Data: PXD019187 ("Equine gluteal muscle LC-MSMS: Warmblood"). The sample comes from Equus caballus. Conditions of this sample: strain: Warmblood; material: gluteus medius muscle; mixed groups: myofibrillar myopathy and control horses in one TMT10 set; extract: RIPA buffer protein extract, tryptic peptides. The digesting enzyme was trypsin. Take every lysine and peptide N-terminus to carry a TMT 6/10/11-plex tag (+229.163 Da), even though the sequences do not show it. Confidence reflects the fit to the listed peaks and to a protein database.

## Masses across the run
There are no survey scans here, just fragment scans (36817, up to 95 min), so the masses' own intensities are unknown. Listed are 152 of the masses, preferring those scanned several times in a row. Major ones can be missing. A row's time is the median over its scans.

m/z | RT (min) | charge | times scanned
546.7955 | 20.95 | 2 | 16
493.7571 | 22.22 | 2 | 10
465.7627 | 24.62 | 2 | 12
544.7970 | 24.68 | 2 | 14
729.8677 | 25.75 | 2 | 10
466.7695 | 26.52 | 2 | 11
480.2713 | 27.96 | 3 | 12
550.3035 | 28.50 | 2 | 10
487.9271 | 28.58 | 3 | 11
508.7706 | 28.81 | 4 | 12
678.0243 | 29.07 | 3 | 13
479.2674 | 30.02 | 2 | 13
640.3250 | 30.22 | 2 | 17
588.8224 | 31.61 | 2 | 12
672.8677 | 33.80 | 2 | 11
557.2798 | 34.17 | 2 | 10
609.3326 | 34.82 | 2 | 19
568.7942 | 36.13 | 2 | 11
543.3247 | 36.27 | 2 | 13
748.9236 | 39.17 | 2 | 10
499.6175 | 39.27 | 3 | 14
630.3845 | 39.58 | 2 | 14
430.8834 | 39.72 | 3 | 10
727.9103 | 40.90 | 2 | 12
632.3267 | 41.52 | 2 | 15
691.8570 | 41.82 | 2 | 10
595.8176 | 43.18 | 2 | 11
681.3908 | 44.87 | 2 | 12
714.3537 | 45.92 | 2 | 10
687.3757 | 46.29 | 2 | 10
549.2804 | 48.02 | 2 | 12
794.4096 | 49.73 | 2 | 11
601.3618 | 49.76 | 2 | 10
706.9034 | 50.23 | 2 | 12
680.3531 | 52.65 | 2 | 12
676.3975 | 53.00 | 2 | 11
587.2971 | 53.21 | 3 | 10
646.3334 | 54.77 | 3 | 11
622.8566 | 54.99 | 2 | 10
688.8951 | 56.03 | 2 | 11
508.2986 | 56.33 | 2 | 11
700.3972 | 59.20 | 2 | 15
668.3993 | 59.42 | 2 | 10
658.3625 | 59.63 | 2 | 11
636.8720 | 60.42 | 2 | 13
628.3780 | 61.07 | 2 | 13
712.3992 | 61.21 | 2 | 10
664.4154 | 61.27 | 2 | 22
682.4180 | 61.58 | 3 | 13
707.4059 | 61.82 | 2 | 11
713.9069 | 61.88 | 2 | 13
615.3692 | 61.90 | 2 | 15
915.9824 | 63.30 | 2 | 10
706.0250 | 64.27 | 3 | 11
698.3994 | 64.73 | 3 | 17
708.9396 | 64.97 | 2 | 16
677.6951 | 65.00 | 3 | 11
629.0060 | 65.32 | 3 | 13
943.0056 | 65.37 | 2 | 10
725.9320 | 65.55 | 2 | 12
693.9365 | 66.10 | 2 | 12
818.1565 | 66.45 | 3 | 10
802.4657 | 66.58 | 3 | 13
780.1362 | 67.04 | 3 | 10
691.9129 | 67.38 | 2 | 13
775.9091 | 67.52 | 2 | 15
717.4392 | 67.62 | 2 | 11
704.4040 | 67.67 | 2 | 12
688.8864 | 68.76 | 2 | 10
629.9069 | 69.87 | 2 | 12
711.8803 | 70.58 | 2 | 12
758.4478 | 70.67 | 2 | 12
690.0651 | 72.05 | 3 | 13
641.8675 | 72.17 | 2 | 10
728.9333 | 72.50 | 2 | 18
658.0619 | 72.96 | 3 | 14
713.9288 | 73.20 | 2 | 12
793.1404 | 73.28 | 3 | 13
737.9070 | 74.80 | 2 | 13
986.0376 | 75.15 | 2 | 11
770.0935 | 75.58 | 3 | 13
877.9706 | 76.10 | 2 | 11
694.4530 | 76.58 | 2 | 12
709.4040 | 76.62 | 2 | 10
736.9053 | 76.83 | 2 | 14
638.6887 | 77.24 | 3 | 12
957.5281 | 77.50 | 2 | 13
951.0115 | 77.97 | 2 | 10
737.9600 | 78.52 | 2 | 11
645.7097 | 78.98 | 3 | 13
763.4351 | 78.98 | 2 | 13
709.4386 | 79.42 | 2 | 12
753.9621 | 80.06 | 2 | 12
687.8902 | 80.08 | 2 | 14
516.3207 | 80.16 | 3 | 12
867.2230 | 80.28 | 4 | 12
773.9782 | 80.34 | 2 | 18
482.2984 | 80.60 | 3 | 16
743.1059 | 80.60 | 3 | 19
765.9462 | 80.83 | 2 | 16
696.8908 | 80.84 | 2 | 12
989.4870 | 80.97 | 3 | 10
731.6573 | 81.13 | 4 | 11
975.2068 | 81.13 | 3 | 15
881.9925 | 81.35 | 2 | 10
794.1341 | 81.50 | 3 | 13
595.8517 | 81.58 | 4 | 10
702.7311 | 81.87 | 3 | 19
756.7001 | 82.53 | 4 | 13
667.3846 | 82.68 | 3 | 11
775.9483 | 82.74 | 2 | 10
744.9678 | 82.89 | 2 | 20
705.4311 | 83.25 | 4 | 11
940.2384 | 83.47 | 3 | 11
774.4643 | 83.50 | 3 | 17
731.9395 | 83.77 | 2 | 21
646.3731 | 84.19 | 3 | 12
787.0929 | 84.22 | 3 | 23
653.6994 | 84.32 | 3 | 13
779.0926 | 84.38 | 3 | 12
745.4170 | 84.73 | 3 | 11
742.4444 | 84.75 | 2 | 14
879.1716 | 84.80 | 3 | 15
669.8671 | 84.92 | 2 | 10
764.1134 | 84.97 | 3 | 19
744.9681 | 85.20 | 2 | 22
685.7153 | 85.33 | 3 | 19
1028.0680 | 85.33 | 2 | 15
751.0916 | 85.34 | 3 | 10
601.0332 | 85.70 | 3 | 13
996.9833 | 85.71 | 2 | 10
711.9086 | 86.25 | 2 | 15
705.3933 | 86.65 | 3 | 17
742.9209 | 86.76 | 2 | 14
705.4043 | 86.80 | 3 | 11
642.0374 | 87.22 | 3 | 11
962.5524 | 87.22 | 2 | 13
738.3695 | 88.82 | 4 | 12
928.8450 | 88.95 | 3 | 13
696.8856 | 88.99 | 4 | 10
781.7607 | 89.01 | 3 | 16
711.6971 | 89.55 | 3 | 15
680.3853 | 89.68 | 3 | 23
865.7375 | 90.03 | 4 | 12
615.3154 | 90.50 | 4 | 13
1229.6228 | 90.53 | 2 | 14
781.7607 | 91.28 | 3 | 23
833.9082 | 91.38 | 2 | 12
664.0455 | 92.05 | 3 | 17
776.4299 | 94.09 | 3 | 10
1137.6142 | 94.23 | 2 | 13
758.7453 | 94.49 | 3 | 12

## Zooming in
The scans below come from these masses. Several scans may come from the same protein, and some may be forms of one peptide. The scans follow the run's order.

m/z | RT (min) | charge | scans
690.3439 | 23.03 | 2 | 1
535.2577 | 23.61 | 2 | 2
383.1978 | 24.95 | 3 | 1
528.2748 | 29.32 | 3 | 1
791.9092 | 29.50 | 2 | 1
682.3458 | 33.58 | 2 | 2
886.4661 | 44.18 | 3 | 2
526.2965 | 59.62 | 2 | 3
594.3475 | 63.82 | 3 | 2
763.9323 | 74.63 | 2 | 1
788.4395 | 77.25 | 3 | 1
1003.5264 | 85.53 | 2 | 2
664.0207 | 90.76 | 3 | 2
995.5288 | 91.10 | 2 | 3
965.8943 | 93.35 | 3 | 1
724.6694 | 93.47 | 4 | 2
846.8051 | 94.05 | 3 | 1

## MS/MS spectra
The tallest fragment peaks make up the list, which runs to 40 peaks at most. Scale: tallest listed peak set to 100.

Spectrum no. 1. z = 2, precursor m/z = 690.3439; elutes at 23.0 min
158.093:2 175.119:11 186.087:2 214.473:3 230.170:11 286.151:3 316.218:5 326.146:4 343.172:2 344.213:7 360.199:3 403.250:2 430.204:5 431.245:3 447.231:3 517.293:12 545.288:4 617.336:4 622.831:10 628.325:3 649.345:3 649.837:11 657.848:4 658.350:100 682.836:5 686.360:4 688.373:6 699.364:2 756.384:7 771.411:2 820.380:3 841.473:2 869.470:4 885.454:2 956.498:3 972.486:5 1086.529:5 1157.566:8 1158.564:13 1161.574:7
Fragment matches: y1+ +R (175.119) | y3+ +GQ (360.199) | y4+ +S (447.231) | y6+ +GI (617.336) | y7+ +A (688.373) | b1+ +N (344.213) | b2+ +S (431.245) | b3+ +N (545.288) | b6+ +M[+15.9949]AG (820.380) | y1-NH3+ (158.093) | y2-NH3+ (286.151) | y3-NH3+ (343.172) | y4-NH3+ (430.204) | y8-CH4SO+ (771.411) | y9-CH4SO+ (885.454) | y10-CH4SO+ (972.486) | b4-CH4SO+ (628.325) | b5-CH4SO+ (699.364) | b6-CH4SO+ (756.384) | b7-CH4SO+ (869.470) | b8-CH4SO+ (956.498) | a1+ (316.218) | a2+ (403.250) | a3+ (517.293) | precursor-CH4SO++ (658.350) | tag ion (230.170)
Putative peptide: NSNM[+15.9949]AGISGQR
Probability correct: 99%
Runners-up: none found

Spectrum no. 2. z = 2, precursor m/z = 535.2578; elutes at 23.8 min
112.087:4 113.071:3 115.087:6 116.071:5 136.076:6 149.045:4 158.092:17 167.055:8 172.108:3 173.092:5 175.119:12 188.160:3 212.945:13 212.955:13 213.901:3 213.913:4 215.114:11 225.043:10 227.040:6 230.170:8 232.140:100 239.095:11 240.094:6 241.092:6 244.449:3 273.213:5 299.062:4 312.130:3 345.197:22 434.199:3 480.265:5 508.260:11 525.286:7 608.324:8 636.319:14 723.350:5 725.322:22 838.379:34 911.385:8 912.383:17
Fragment matches: y1+ +R (175.119) | y2+ +G (232.140) | y4+ +SD (434.199) | y6+ +YQ (725.322) | b1+ +D (345.197) | b2+ +Y (508.260) | b3+ +Q (636.319) | b4+ +S (723.350) | b5+ +D (838.379) | y1-NH3+ (158.092) | y2-NH3+ (215.114) | a2+ (480.265) | a3+ (608.324) | R-NH3 immonium (112.087) | Y immonium (136.076) | tag ion (230.170)
Putative peptide: DYQSDGR
Probability correct: 99%
Runners-up: none found

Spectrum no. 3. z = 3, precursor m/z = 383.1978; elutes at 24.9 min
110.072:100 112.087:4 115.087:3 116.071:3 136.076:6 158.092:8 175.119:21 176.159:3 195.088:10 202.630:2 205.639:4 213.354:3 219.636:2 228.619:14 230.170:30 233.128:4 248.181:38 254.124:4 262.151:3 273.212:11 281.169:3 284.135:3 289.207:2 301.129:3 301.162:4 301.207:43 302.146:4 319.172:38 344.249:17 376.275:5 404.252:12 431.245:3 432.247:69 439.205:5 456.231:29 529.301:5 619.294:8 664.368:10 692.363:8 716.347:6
Fragment matches: y1+ +R (175.119) | y2+ +S (262.151) | y3+ +G (319.172) | y4+ +H (456.231) | y4++ (228.619) | y5+ +Y (619.294) | y6+ +P (716.347) | b1+ +A (301.207) | b2+ +M (432.247) | b3+ +P (529.301) | b4+ +Y (692.363) | y1-NH3+ (158.092) | y3-H2O+ (301.162) | y3-NH3+ (302.146) | y4-NH3+ (439.205) | a1+ (273.212) | a2+ (404.252) | a4+ (664.368) | HG internal (195.088) | YH internal (301.129) | H immonium (110.072) | R-NH3 immonium (112.087) | Y immonium (136.076) | tag ion (230.170)
Putative peptide: AMPYHGSR
Probability correct: 99%
Runners-up: none found

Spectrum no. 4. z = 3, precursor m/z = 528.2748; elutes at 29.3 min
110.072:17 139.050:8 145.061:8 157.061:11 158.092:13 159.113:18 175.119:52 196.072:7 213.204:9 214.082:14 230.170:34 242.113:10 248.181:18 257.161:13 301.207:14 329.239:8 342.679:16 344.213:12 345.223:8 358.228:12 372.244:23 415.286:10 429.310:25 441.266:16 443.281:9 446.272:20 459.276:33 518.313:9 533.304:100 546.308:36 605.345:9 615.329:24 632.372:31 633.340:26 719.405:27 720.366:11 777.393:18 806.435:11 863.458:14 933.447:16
Fragment matches: y1+ +R (175.119) | y3+ +AV (345.223) | y4+ +T (446.272) | y5+ +S (533.304) | y6+ +V (632.372) | y7+ +S (719.405) | y8+ +S (806.435) | y9+ +G (863.458) | b1+ +A (301.207) | b2+ +A (372.244) | b3+ +S (459.276) | b4+ +S (546.308) | b5+ +S (633.340) | b6+ +S (720.366) | b7+ +G (777.393) | y1-NH3+ (158.092) | y2-NH3+ (257.161) | b3-H2O+ (441.266) | b5-H2O+ (615.329) | b9-H2O+ (933.447) | a4+ (518.313) | a5+ (605.345) | SG internal (145.061) | tag ion (230.170)
Putative peptide: AASSSSGSSVSTAVR
Probability correct: 99%
Runners-up: none found

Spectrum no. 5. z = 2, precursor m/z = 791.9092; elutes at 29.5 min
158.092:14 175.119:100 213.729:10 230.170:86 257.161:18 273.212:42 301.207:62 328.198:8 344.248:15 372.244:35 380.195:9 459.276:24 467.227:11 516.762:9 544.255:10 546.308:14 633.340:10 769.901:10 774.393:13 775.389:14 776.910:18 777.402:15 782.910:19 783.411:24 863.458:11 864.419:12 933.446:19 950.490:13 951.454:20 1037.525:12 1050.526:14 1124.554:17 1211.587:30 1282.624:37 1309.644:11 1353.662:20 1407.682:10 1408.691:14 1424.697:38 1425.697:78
Same neutral mass as scan 4, in a different charge state and at about the same time. Shared peaks include that scan's b1+, b2+, b3+, b4+, b5+, y1+ and y9+.
Fragment matches: y1+ +R (175.119) | y9+ (863.458) | y10+ +S (950.490) | y11+ +S (1037.525) | y12+ +S (1124.554) | y13+ +S (1211.587) | y14+ +A (1282.624) | b1+ +A (301.207) | b2+ +A (372.244) | b3+ +S (459.276) | b4+ +S (546.308) | b5+ +S (633.340) | b8+ +SGS (864.419) | b9+ +S (951.454) | b10+ +V (1050.526) | b13+ +STA (1309.644) | y1-NH3+ (158.092) | y2-NH3+ (257.161) | y3-NH3+ (328.198) | b9-H2O+ (933.446) | a1+ (273.212) | a2+ (344.248) | precursor-H2O++ (782.910) | tag ion (230.170) | precursor-H2O++ isotope (783.411)
Putative peptide: AASSSSGSSVSTAVR
Probability correct: 99%
Runners-up: none found

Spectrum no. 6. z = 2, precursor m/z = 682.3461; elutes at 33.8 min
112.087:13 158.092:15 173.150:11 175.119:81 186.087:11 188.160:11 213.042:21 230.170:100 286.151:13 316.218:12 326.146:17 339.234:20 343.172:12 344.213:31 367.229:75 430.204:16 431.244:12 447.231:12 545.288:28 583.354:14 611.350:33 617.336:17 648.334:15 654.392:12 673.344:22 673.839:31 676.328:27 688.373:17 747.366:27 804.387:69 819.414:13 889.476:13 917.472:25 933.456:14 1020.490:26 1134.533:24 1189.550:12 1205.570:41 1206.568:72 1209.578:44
Compared with scan 1, the neutral mass is about 16.00 Da lighter. Recurring here: that scan's b1+, b2+, b3+, y1+, y4+, y6+ and y7+. Shifted by that mass: that scan's b6+ to 804.387.
Fragment matches: y1+ +R (175.119) | y4+ +SGQ (447.231) | y6+ +GI (617.336) | y7+ +A (688.373) | y8+ +M (819.414) | y9+ +N (933.456) | y10+ +S (1020.490) | b1+ +N (344.213) | b2+ +S (431.244) | b3+ +N (545.288) | b4+ +M (676.328) | b5+ +A (747.366) | b6+ +G (804.387) | b7+ +I (917.472) | y1-NH3+ (158.092) | y2-NH3+ (286.151) | y3-NH3+ (343.172) | y4-NH3+ (430.204) | a1+ (316.218) | a4+ (648.334) | a7+ (889.476) | precursor-H2O++ (673.344) | precursor-NH3++ (673.839) | GQ internal (186.087) | R-NH3 immonium (112.087) | tag ion (230.170)
Putative peptide: NSNMAGISGQR
Probability correct: 99%
Runners-up: none found

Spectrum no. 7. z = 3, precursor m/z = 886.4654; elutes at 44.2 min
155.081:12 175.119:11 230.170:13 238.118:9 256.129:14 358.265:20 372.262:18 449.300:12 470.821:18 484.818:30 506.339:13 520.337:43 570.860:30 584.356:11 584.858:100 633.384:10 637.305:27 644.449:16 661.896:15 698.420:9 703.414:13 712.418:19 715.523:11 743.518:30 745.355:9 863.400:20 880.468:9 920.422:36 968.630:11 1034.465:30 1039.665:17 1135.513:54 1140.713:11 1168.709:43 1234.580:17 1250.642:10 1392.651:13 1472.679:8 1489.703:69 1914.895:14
Fragment matches: y1+ +R (175.119) | y5+ (637.305) | y7+ +PE (863.400) | y8+ +G (920.422) | y9+ +N (1034.465) | y10+ +T (1135.513) | y11+ +V (1234.580) | y13+ +GT (1392.651) | y14+ +P (1489.703) | y14++ (745.355) | y19+ (1914.895) | b2+ +GK (644.449) | b3+ +V (743.518) | b3++ (372.262) | b5++ +PG (449.300) | b6+ +A (968.630) | b6++ (484.818) | b7+ +A (1039.665) | b7++ (520.337) | b8+ +E (1168.709) | b8++ (584.858) | b9++ +P (633.384) | b10++ +G (661.896) | b11++ +T (712.418) | y14-NH3+ (1472.679) | b11-H2O++ (703.414) | a3+ (715.523) | a8+ (1140.713) | precursor-H2O+++ (880.468) | PG internal (155.081) | PGT-H2O internal (238.118) | PGT internal (256.129) | tag ion (230.170)
Putative peptide: GKVPGAAEPGTVTNGPEGQNYR
Probability correct: 99%
Runners-up: none found

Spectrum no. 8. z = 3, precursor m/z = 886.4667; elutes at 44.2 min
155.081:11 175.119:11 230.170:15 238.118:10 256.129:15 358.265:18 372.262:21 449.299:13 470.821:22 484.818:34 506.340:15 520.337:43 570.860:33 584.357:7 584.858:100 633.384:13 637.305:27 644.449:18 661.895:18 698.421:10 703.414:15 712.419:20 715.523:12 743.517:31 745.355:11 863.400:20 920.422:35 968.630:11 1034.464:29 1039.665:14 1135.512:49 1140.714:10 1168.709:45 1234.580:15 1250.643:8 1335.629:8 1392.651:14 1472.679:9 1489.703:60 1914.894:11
Same precursor as scan 7 and at about the same time. Shared peaks include scan 7's y8+, y9+, y10+, y11+, y13+, y14+, y14++ and y19+.
Fragment matches: y1+ +R (175.119) | y5+ (637.305) | y7+ +PE (863.400) | y8+ +G (920.422) | y9+ +N (1034.464) | y10+ +T (1135.512) | y11+ +V (1234.580) | y12+ +T (1335.629) | y13+ +G (1392.651) | y14+ +P (1489.703) | y14++ (745.355) | y19+ (1914.894) | b2+ +GK (644.449) | b3+ +V (743.517) | b3++ (372.262) | b5++ +PG (449.299) | b6+ +A (968.630) | b6++ (484.818) | b7+ +A (1039.665) | b7++ (520.337) | b8+ +E (1168.709) | b8++ (584.858) | b9++ +P (633.384) | b10++ +G (661.895) | b11++ +T (712.419) | y14-NH3+ (1472.679) | b11-H2O++ (703.414) | a3+ (715.523) | a8+ (1140.714) | PG internal (155.081) | PGT-H2O internal (238.118) | PGT internal (256.129) | tag ion (230.170)
Putative peptide: GKVPGAAEPGTVTNGPEGQNYR
Probability correct: 99%
Runners-up: none found

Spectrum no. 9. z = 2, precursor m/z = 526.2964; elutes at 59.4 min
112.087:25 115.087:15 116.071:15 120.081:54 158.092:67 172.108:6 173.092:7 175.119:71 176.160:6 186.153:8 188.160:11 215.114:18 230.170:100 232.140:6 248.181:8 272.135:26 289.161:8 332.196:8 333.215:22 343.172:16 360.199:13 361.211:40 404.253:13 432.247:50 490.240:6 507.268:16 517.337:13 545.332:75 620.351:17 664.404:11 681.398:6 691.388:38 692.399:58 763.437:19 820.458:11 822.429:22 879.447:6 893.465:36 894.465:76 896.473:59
Fragment matches: y1+ +R (175.119) | y2+ +G (232.140) | y3+ +G (289.161) | y4+ +A (360.199) | y5+ +F (507.268) | y6+ +L (620.351) | y7+ +A (691.388) | b1+ +M (361.211) | b2+ +A (432.247) | b3+ +L (545.332) | b4+ +F (692.399) | b5+ +A (763.437) | b6+ +G (820.458) | y1-NH3+ (158.092) | y2-NH3+ (215.114) | y3-NH3+ (272.135) | y4-NH3+ (343.172) | y5-NH3+ (490.240) | a1+ (333.215) | a2+ (404.253) | a3+ (517.337) | a4+ (664.404) | ALF internal (332.196) | R-NH3 immonium (112.087) | F immonium (120.081) | tag ion (230.170)
Putative peptide: MALFAGGR
Probability correct: 99%
Runners-up: none found

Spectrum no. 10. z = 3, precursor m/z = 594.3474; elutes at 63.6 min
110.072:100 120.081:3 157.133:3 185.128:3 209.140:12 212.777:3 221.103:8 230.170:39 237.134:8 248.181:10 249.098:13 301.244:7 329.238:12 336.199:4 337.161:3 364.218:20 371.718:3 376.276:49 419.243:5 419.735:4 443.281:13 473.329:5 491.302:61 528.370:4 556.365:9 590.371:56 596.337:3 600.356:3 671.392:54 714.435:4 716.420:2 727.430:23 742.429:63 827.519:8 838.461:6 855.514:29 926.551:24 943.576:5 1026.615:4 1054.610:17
Fragment matches: y1+ +K (376.276) | y2+ +D (491.302) | y3+ +V (590.371) | y4+ +H (727.430) | y4++ (364.218) | b1+ +V (329.238) | b2+ +N (443.281) | b3+ +L (556.365) | b4+ +D (671.392) | b5+ +A (742.429) | b6+ +L (855.514) | b7+ +A (926.551) | b8+ +Q (1054.610) | b9++ +H (596.337) | y5-H2O++ (419.243) | y5-NH3++ (419.735) | a1+ (301.244) | a3+ (528.370) | a5+ (714.435) | a6+ (827.519) | a8+ (1026.615) | AL-CO internal (157.133) | AL internal (185.128) | HV-CO internal (209.140) | HV internal (237.134) | AQH internal (337.161) | H immonium (110.072) | tag ion (230.170)
Putative peptide: VNLDALAQHVDK
Probability correct: 99%
Runners-up: none found

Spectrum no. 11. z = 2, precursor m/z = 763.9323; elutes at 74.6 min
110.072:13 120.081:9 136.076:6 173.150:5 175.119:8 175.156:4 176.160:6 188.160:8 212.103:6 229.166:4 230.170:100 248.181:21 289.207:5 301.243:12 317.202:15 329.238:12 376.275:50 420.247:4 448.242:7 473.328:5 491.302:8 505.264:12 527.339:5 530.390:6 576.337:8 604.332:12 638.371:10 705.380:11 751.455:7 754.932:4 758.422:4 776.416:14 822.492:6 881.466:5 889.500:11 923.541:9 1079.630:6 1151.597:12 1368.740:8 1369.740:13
Fragment matches: y1+ +K (376.275) | y2+ +D (491.302) | y3+ +F (638.371) | y4+ +L (751.455) | y5+ +A (822.492) | y6+ +T (923.541) | y8+ +GV (1079.630) | b1+ +S (317.202) | b2+ +M (448.242) | b3+ +G (505.264) | b4+ +V (604.332) | b5+ +T (705.380) | b6+ +A (776.416) | b7+ +L (889.500) | b9+ +FD (1151.597) | a1+ (289.207) | a2+ (420.247) | a4+ (576.337) | precursor-H2O++ (754.932) | F immonium (120.081) | tag ion (230.170)
Putative peptide: SMGVTALFDK
Probability correct: 99%
Runners-up: none found

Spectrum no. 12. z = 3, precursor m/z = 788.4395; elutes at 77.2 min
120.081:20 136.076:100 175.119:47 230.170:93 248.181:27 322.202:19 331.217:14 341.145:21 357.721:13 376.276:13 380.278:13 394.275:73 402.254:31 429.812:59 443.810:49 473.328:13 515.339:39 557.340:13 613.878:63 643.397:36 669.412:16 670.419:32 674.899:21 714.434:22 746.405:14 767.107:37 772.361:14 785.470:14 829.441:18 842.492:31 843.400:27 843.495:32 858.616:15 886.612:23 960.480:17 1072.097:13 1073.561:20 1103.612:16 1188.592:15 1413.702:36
Fragment matches: y1+ +R (175.119) | y6+ (746.405) | b3++ +KLS (394.275) | b4+ +V (886.612) | b4++ (443.810) | b7++ +PQD (613.878) | b8++ +L (670.419) | y8-CH4SO+ (960.480) | y9-CH4SO+ (1073.561) | y10-CH4SO+ (1188.592) | y12-CH4SO+ (1413.702) | a4+ (858.616) | precursor-CH4SO+++ (767.107) | PQD internal (341.145) | tag ion (230.170)
Putative peptide: KLSVPQDLM[+15.9949]MEELSLR
Probability correct: 50%
Runners-up: KLSVPQDLMM[+15.9949]EELSLR, probability 35%
Likely also present: TAIQAAGYPDKVVIGM[+15.9949]DVAASEFYR (4+), giving b2+ (402.254) | b3+ (515.339) | b4+ (643.397) | b5+ (714.434) | y6+ (772.361) | b6+ (785.470) | b7+ (842.492) | y7+ (843.400)

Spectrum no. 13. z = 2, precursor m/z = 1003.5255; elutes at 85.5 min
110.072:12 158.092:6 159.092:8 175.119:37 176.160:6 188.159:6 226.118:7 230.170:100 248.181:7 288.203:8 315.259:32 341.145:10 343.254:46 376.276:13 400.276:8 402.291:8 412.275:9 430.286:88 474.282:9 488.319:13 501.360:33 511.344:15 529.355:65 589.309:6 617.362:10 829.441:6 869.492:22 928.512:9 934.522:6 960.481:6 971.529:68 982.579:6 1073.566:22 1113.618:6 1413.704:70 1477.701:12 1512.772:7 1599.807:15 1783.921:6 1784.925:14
Fragment matches: y1+ +R (175.119) | y2+ +L (288.203) | y4+ +LS (488.319) | y5+ +E (617.362) | y12+ (1477.701) | b1+ +L (343.254) | b2+ +S (430.286) | b3+ +V (529.355) | b6+ +PQD (869.492) | b7+ +L (982.579) | b8+ +M (1113.618) | y1-NH3+ (158.092) | y7-CH4SO+ (829.441) | y8-CH4SO+ (960.481) | y9-CH4SO+ (1073.566) | y12-CH4SO+ (1413.704) | y13-CH4SO+ (1512.772) | y14-CH4SO+ (1599.807) | b2-H2O+ (412.275) | b3-H2O+ (511.344) | a1+ (315.259) | a2+ (402.291) | a3+ (501.360) | precursor-CH4SO++ (971.529) | PQ internal (226.118) | PQD internal (341.145) | tag ion (230.170)
Putative peptide: LSVPQDLMM[+15.9949]EELSLR
Probability correct: 80%
Runners-up: LSVPQDLM[+15.9949]MEELSLR, probability 15%

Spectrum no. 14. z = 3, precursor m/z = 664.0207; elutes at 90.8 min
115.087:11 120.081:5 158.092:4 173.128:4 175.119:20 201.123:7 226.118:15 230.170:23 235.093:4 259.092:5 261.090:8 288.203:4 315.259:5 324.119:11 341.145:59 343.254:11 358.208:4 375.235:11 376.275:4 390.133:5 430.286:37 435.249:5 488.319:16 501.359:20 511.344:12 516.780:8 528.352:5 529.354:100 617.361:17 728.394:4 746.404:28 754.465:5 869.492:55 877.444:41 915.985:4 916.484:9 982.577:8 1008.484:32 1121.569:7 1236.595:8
Fragment matches: y1+ +R (175.119) | y2+ +L (288.203) | y3+ +S (375.235) | y4+ +L (488.319) | y5+ +E (617.361) | y6+ +E (746.404) | y7+ +M (877.444) | y8+ +M (1008.484) | y9+ +L (1121.569) | y10+ +D (1236.595) | b1+ +L (343.254) | b2+ +S (430.286) | b3+ +V (529.354) | b5+ +PQ (754.465) | b6+ +D (869.492) | b7+ +L (982.577) | y1-NH3+ (158.092) | y3-NH3+ (358.208) | y6-H2O+ (728.394) | b3-H2O+ (511.344) | a1+ (315.259) | a3+ (501.359) | LS-CO internal (173.128) | LS internal (201.123) | PQ internal (226.118) | EE internal (259.092) | ME internal (261.090) | PQD internal (341.145) | MEE internal (390.133) | tag ion (230.170)
Putative peptide: LSVPQDLMMEELSLR
Probability correct: 99%
Runners-up: none found

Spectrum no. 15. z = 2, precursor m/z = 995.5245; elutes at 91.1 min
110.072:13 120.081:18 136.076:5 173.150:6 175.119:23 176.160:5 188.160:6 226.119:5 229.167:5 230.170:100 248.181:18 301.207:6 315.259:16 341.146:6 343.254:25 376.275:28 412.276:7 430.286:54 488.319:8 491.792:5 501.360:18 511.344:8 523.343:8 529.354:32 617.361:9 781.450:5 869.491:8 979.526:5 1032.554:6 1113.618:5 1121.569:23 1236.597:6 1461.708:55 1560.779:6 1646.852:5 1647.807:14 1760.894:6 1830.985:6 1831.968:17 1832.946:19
The same neutral mass as scan 14, at another charge and at about the same time. The peaks in common include scan 14's b2+, b3+, b6+, y1+, y4+, y5+, y9+ and y10+.
Fragment matches: y1+ +R (175.119) | y4+ +LSL (488.319) | y5+ +E (617.361) | y9+ (1121.569) | y10+ +D (1236.597) | y12+ +PQ (1461.708) | y13+ +V (1560.779) | y14+ +S (1647.807) | b1+ +L (343.254) | b2+ +S (430.286) | b3+ +V (529.354) | b6+ +PQD (869.491) | b8+ +LM (1113.618) | b2-H2O+ (412.276) | b3-H2O+ (511.344) | a1+ (315.259) | a3+ (501.360) | PQ internal (226.119) | PQD internal (341.146) | tag ion (230.170)
Putative peptide: LSVPQDLMMEELSLR
Probability correct: 99%
Runners-up: none found

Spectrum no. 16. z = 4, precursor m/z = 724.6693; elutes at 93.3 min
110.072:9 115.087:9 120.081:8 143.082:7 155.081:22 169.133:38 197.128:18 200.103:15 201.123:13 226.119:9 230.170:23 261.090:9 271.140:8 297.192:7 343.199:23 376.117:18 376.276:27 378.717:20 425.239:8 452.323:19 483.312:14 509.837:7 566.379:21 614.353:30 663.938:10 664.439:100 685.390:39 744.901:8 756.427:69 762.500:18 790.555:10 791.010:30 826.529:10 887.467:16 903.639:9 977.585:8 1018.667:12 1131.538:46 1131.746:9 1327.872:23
Fragment matches: y1+ +K (376.276) | y3+ +GK (790.555) | y4+ +L (903.639) | y4++ (452.323) | y5+ +D (1018.667) | y5++ (509.837) | y6+ +L (1131.746) | y6++ (566.379) | y8+ +PV (1327.872) | y8++ (664.439) | y10++ +PV (762.500) | y11++ +G (791.010) | y12++ +A (826.529) | b3+ +GPV (483.312) | b4+ +M (614.353) | b5+ +A (685.390) | b6+ +A (756.427) | b7+ +M (887.467) | b9+ +ED (1131.538) | AA-CO internal (115.087) | AA internal (143.082) | GP internal (155.081) | PV-CO internal (169.133) | PV internal (197.128) | AGP internal (226.119) | ME internal (261.090) | MED internal (376.117) | PVLD internal (425.239) | tag ion (230.170)
Putative peptide: GPVMAAMEDLAGPVPVLDLGKK
Probability correct: 99%
Runners-up: none found

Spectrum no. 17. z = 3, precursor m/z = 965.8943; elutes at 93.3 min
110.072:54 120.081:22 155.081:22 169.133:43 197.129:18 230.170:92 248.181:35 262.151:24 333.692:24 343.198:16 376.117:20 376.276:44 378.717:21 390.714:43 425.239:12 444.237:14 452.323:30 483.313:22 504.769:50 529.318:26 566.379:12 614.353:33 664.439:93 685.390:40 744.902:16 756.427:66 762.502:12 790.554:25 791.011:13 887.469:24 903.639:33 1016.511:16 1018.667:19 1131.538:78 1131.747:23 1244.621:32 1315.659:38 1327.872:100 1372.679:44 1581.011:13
The same neutral mass as scan 16, at another charge and at about the same time. Shared peaks include scan 16's y4++, y5+, y6+, y6++, y8+, y8++, y10++ and y11++.
Fragment matches: y1+ +K (376.276) | y3+ +GK (790.554) | y4+ +L (903.639) | y4++ (452.323) | y5+ +D (1018.667) | y6+ +L (1131.747) | y6++ (566.379) | y8+ +PV (1327.872) | y8++ (664.439) | y10++ +PV (762.502) | y11+ +G (1581.011) | y11++ (791.011) | b3+ +GPV (483.313) | b4+ +M (614.353) | b5+ +A (685.390) | b6+ +A (756.427) | b7+ +M (887.469) | b8+ +E (1016.511) | b9+ +D (1131.538) | b10+ +L (1244.621) | b11+ +A (1315.659) | b12+ +G (1372.679) | GP internal (155.081) | PV-CO internal (169.133) | PV internal (197.129) | MED internal (376.117) | PVLD internal (425.239) | tag ion (230.170)
Putative peptide: GPVMAAMEDLAGPVPVLDLGKK
Probability correct: 99%
Runners-up: none found

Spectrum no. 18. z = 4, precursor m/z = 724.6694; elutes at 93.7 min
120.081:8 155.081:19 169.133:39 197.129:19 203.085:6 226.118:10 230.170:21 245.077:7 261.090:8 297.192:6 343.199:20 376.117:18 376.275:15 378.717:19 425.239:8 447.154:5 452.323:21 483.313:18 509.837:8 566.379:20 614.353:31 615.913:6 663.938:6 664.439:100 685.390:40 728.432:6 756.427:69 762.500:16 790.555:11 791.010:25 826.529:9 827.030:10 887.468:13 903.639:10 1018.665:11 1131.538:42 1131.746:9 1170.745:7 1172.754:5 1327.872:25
The same precursor as scan 16 and at about the same time. The peaks in common include that scan's y5++, y6+, y6++, y8+, y8++, y10++, y11++ and y12++.
Fragment matches: y1+ +K (376.275) | y3+ +GK (790.555) | y4+ +L (903.639) | y4++ (452.323) | y5+ +D (1018.665) | y5++ (509.837) | y6+ +L (1131.746) | y6++ (566.379) | y7++ +V (615.913) | y8+ +P (1327.872) | y8++ (664.439) | y10++ +PV (762.500) | y11++ +G (791.010) | y12++ +A (826.529) | b3+ +GPV (483.313) | b4+ +M (614.353) | b5+ +A (685.390) | b6+ +A (756.427) | b7+ +M (887.468) | b9+ +ED (1131.538) | a6+ (728.432) | GP internal (155.081) | PV-CO internal (169.133) | PV internal (197.129) | MA internal (203.085) | AGP internal (226.118) | ED internal (245.077) | ME internal (261.090) | MED internal (376.117) | PVLD internal (425.239) | AMED internal (447.154) | tag ion (230.170) | y12++ isotope (827.030)
Putative peptide: GPVMAAMEDLAGPVPVLDLGKK
Probability correct: 99%
Runners-up: none found

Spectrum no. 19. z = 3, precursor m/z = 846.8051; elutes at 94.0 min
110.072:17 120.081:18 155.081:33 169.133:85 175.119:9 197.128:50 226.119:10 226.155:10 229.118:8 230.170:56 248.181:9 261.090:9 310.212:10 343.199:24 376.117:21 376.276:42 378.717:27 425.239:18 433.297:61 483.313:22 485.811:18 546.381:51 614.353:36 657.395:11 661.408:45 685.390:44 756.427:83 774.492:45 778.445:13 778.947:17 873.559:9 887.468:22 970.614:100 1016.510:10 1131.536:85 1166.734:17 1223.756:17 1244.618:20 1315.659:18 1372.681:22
Compared with scan 16, this peptide measures about 357.25 Da lighter. Shared peaks include scan 16's b3+, b4+, b5+, b6+, b7+, b9+ and y1+. Shifted by that mass: scan 16's y3+ to 433.297 (y2+ here), y4+ to 546.381 (y3+ here), y5+ to 661.408 (y4+ here), y6+ to 774.492 (y5+ here), y8+ to 970.614 (y7+ here).
Fragment matches: y1+ +K (376.276) | y2+ +G (433.297) | y3+ +L (546.381) | y4+ +D (661.408) | y5+ +L (774.492) | y6+ +V (873.559) | y7+ +P (970.614) | y7++ (485.811) | y9+ +PV (1166.734) | y10+ +G (1223.756) | b3+ +GPV (483.313) | b4+ +M (614.353) | b5+ +A (685.390) | b6+ +A (756.427) | b7+ +M (887.468) | b8+ +E (1016.510) | b9+ +D (1131.536) | b10+ +L (1244.618) | b11+ +A (1315.659) | b12+ +G (1372.681) | a5+ (657.395) | GP internal (155.081) | PV-CO internal (169.133) | PV internal (197.128) | AGP internal (226.119) | DL internal (229.118) | ME internal (261.090) | PVL internal (310.212) | MED internal (376.117) | PVLD internal (425.239) | tag ion (230.170)
Putative peptide: GPVMAAMEDLAGPVPVLDLGK
Probability correct: 99%
Runners-up: none found

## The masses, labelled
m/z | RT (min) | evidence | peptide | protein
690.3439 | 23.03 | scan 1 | NSNM[+15.9949]AGISGQR | SERPIND1
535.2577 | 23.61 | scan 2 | DYQSDGR | MYOZ3
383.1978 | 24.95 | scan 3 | AMPYHGSR | NDUFAF6
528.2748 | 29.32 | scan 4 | AASSSSGSSVSTAVR | LMNB2
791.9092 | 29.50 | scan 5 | AASSSSGSSVSTAVR | LMNB2
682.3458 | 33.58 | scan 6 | NSNMAGISGQR | SERPIND1
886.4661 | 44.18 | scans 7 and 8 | GKVPGAAEPGTVTNGPEGQNYR | MYOZ3
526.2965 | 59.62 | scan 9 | MALFAGGR | TMED4
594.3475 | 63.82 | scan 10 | VNLDALAQHVDK | ABHD11
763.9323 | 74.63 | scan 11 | SMGVTALFDK | SERPIND1
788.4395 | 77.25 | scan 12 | KLSVPQDLM[+15.9949]MEELSLR (site uncertain) | MYOZ3
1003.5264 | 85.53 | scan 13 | LSVPQDLMM[+15.9949]EELSLR (site uncertain) | MYOZ3
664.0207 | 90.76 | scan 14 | LSVPQDLMMEELSLR | MYOZ3
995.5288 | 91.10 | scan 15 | LSVPQDLMMEELSLR | MYOZ3
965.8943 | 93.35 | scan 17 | GPVMAAMEDLAGPVPVLDLGKK | MYOZ3
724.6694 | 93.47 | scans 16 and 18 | GPVMAAMEDLAGPVPVLDLGKK | MYOZ3
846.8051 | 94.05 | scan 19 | GPVMAAMEDLAGPVPVLDLGK | MYOZ3

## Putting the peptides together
- Scans 1, 6 and 11: 2 peptides of Serpin family D member 1 (SERPIND1, F7BM31). These scans cover residues 408-428 of its 496 residues.
- Scans 2, 7, 8, 12, 13, 14, 15, 16, 17, 18 and 19: 6 peptides of Myozenin 3 (MYOZ3, A0A9L0T8Z0). These scans cover residues 8-44, 80-101 and 170-176 of its 245 residues.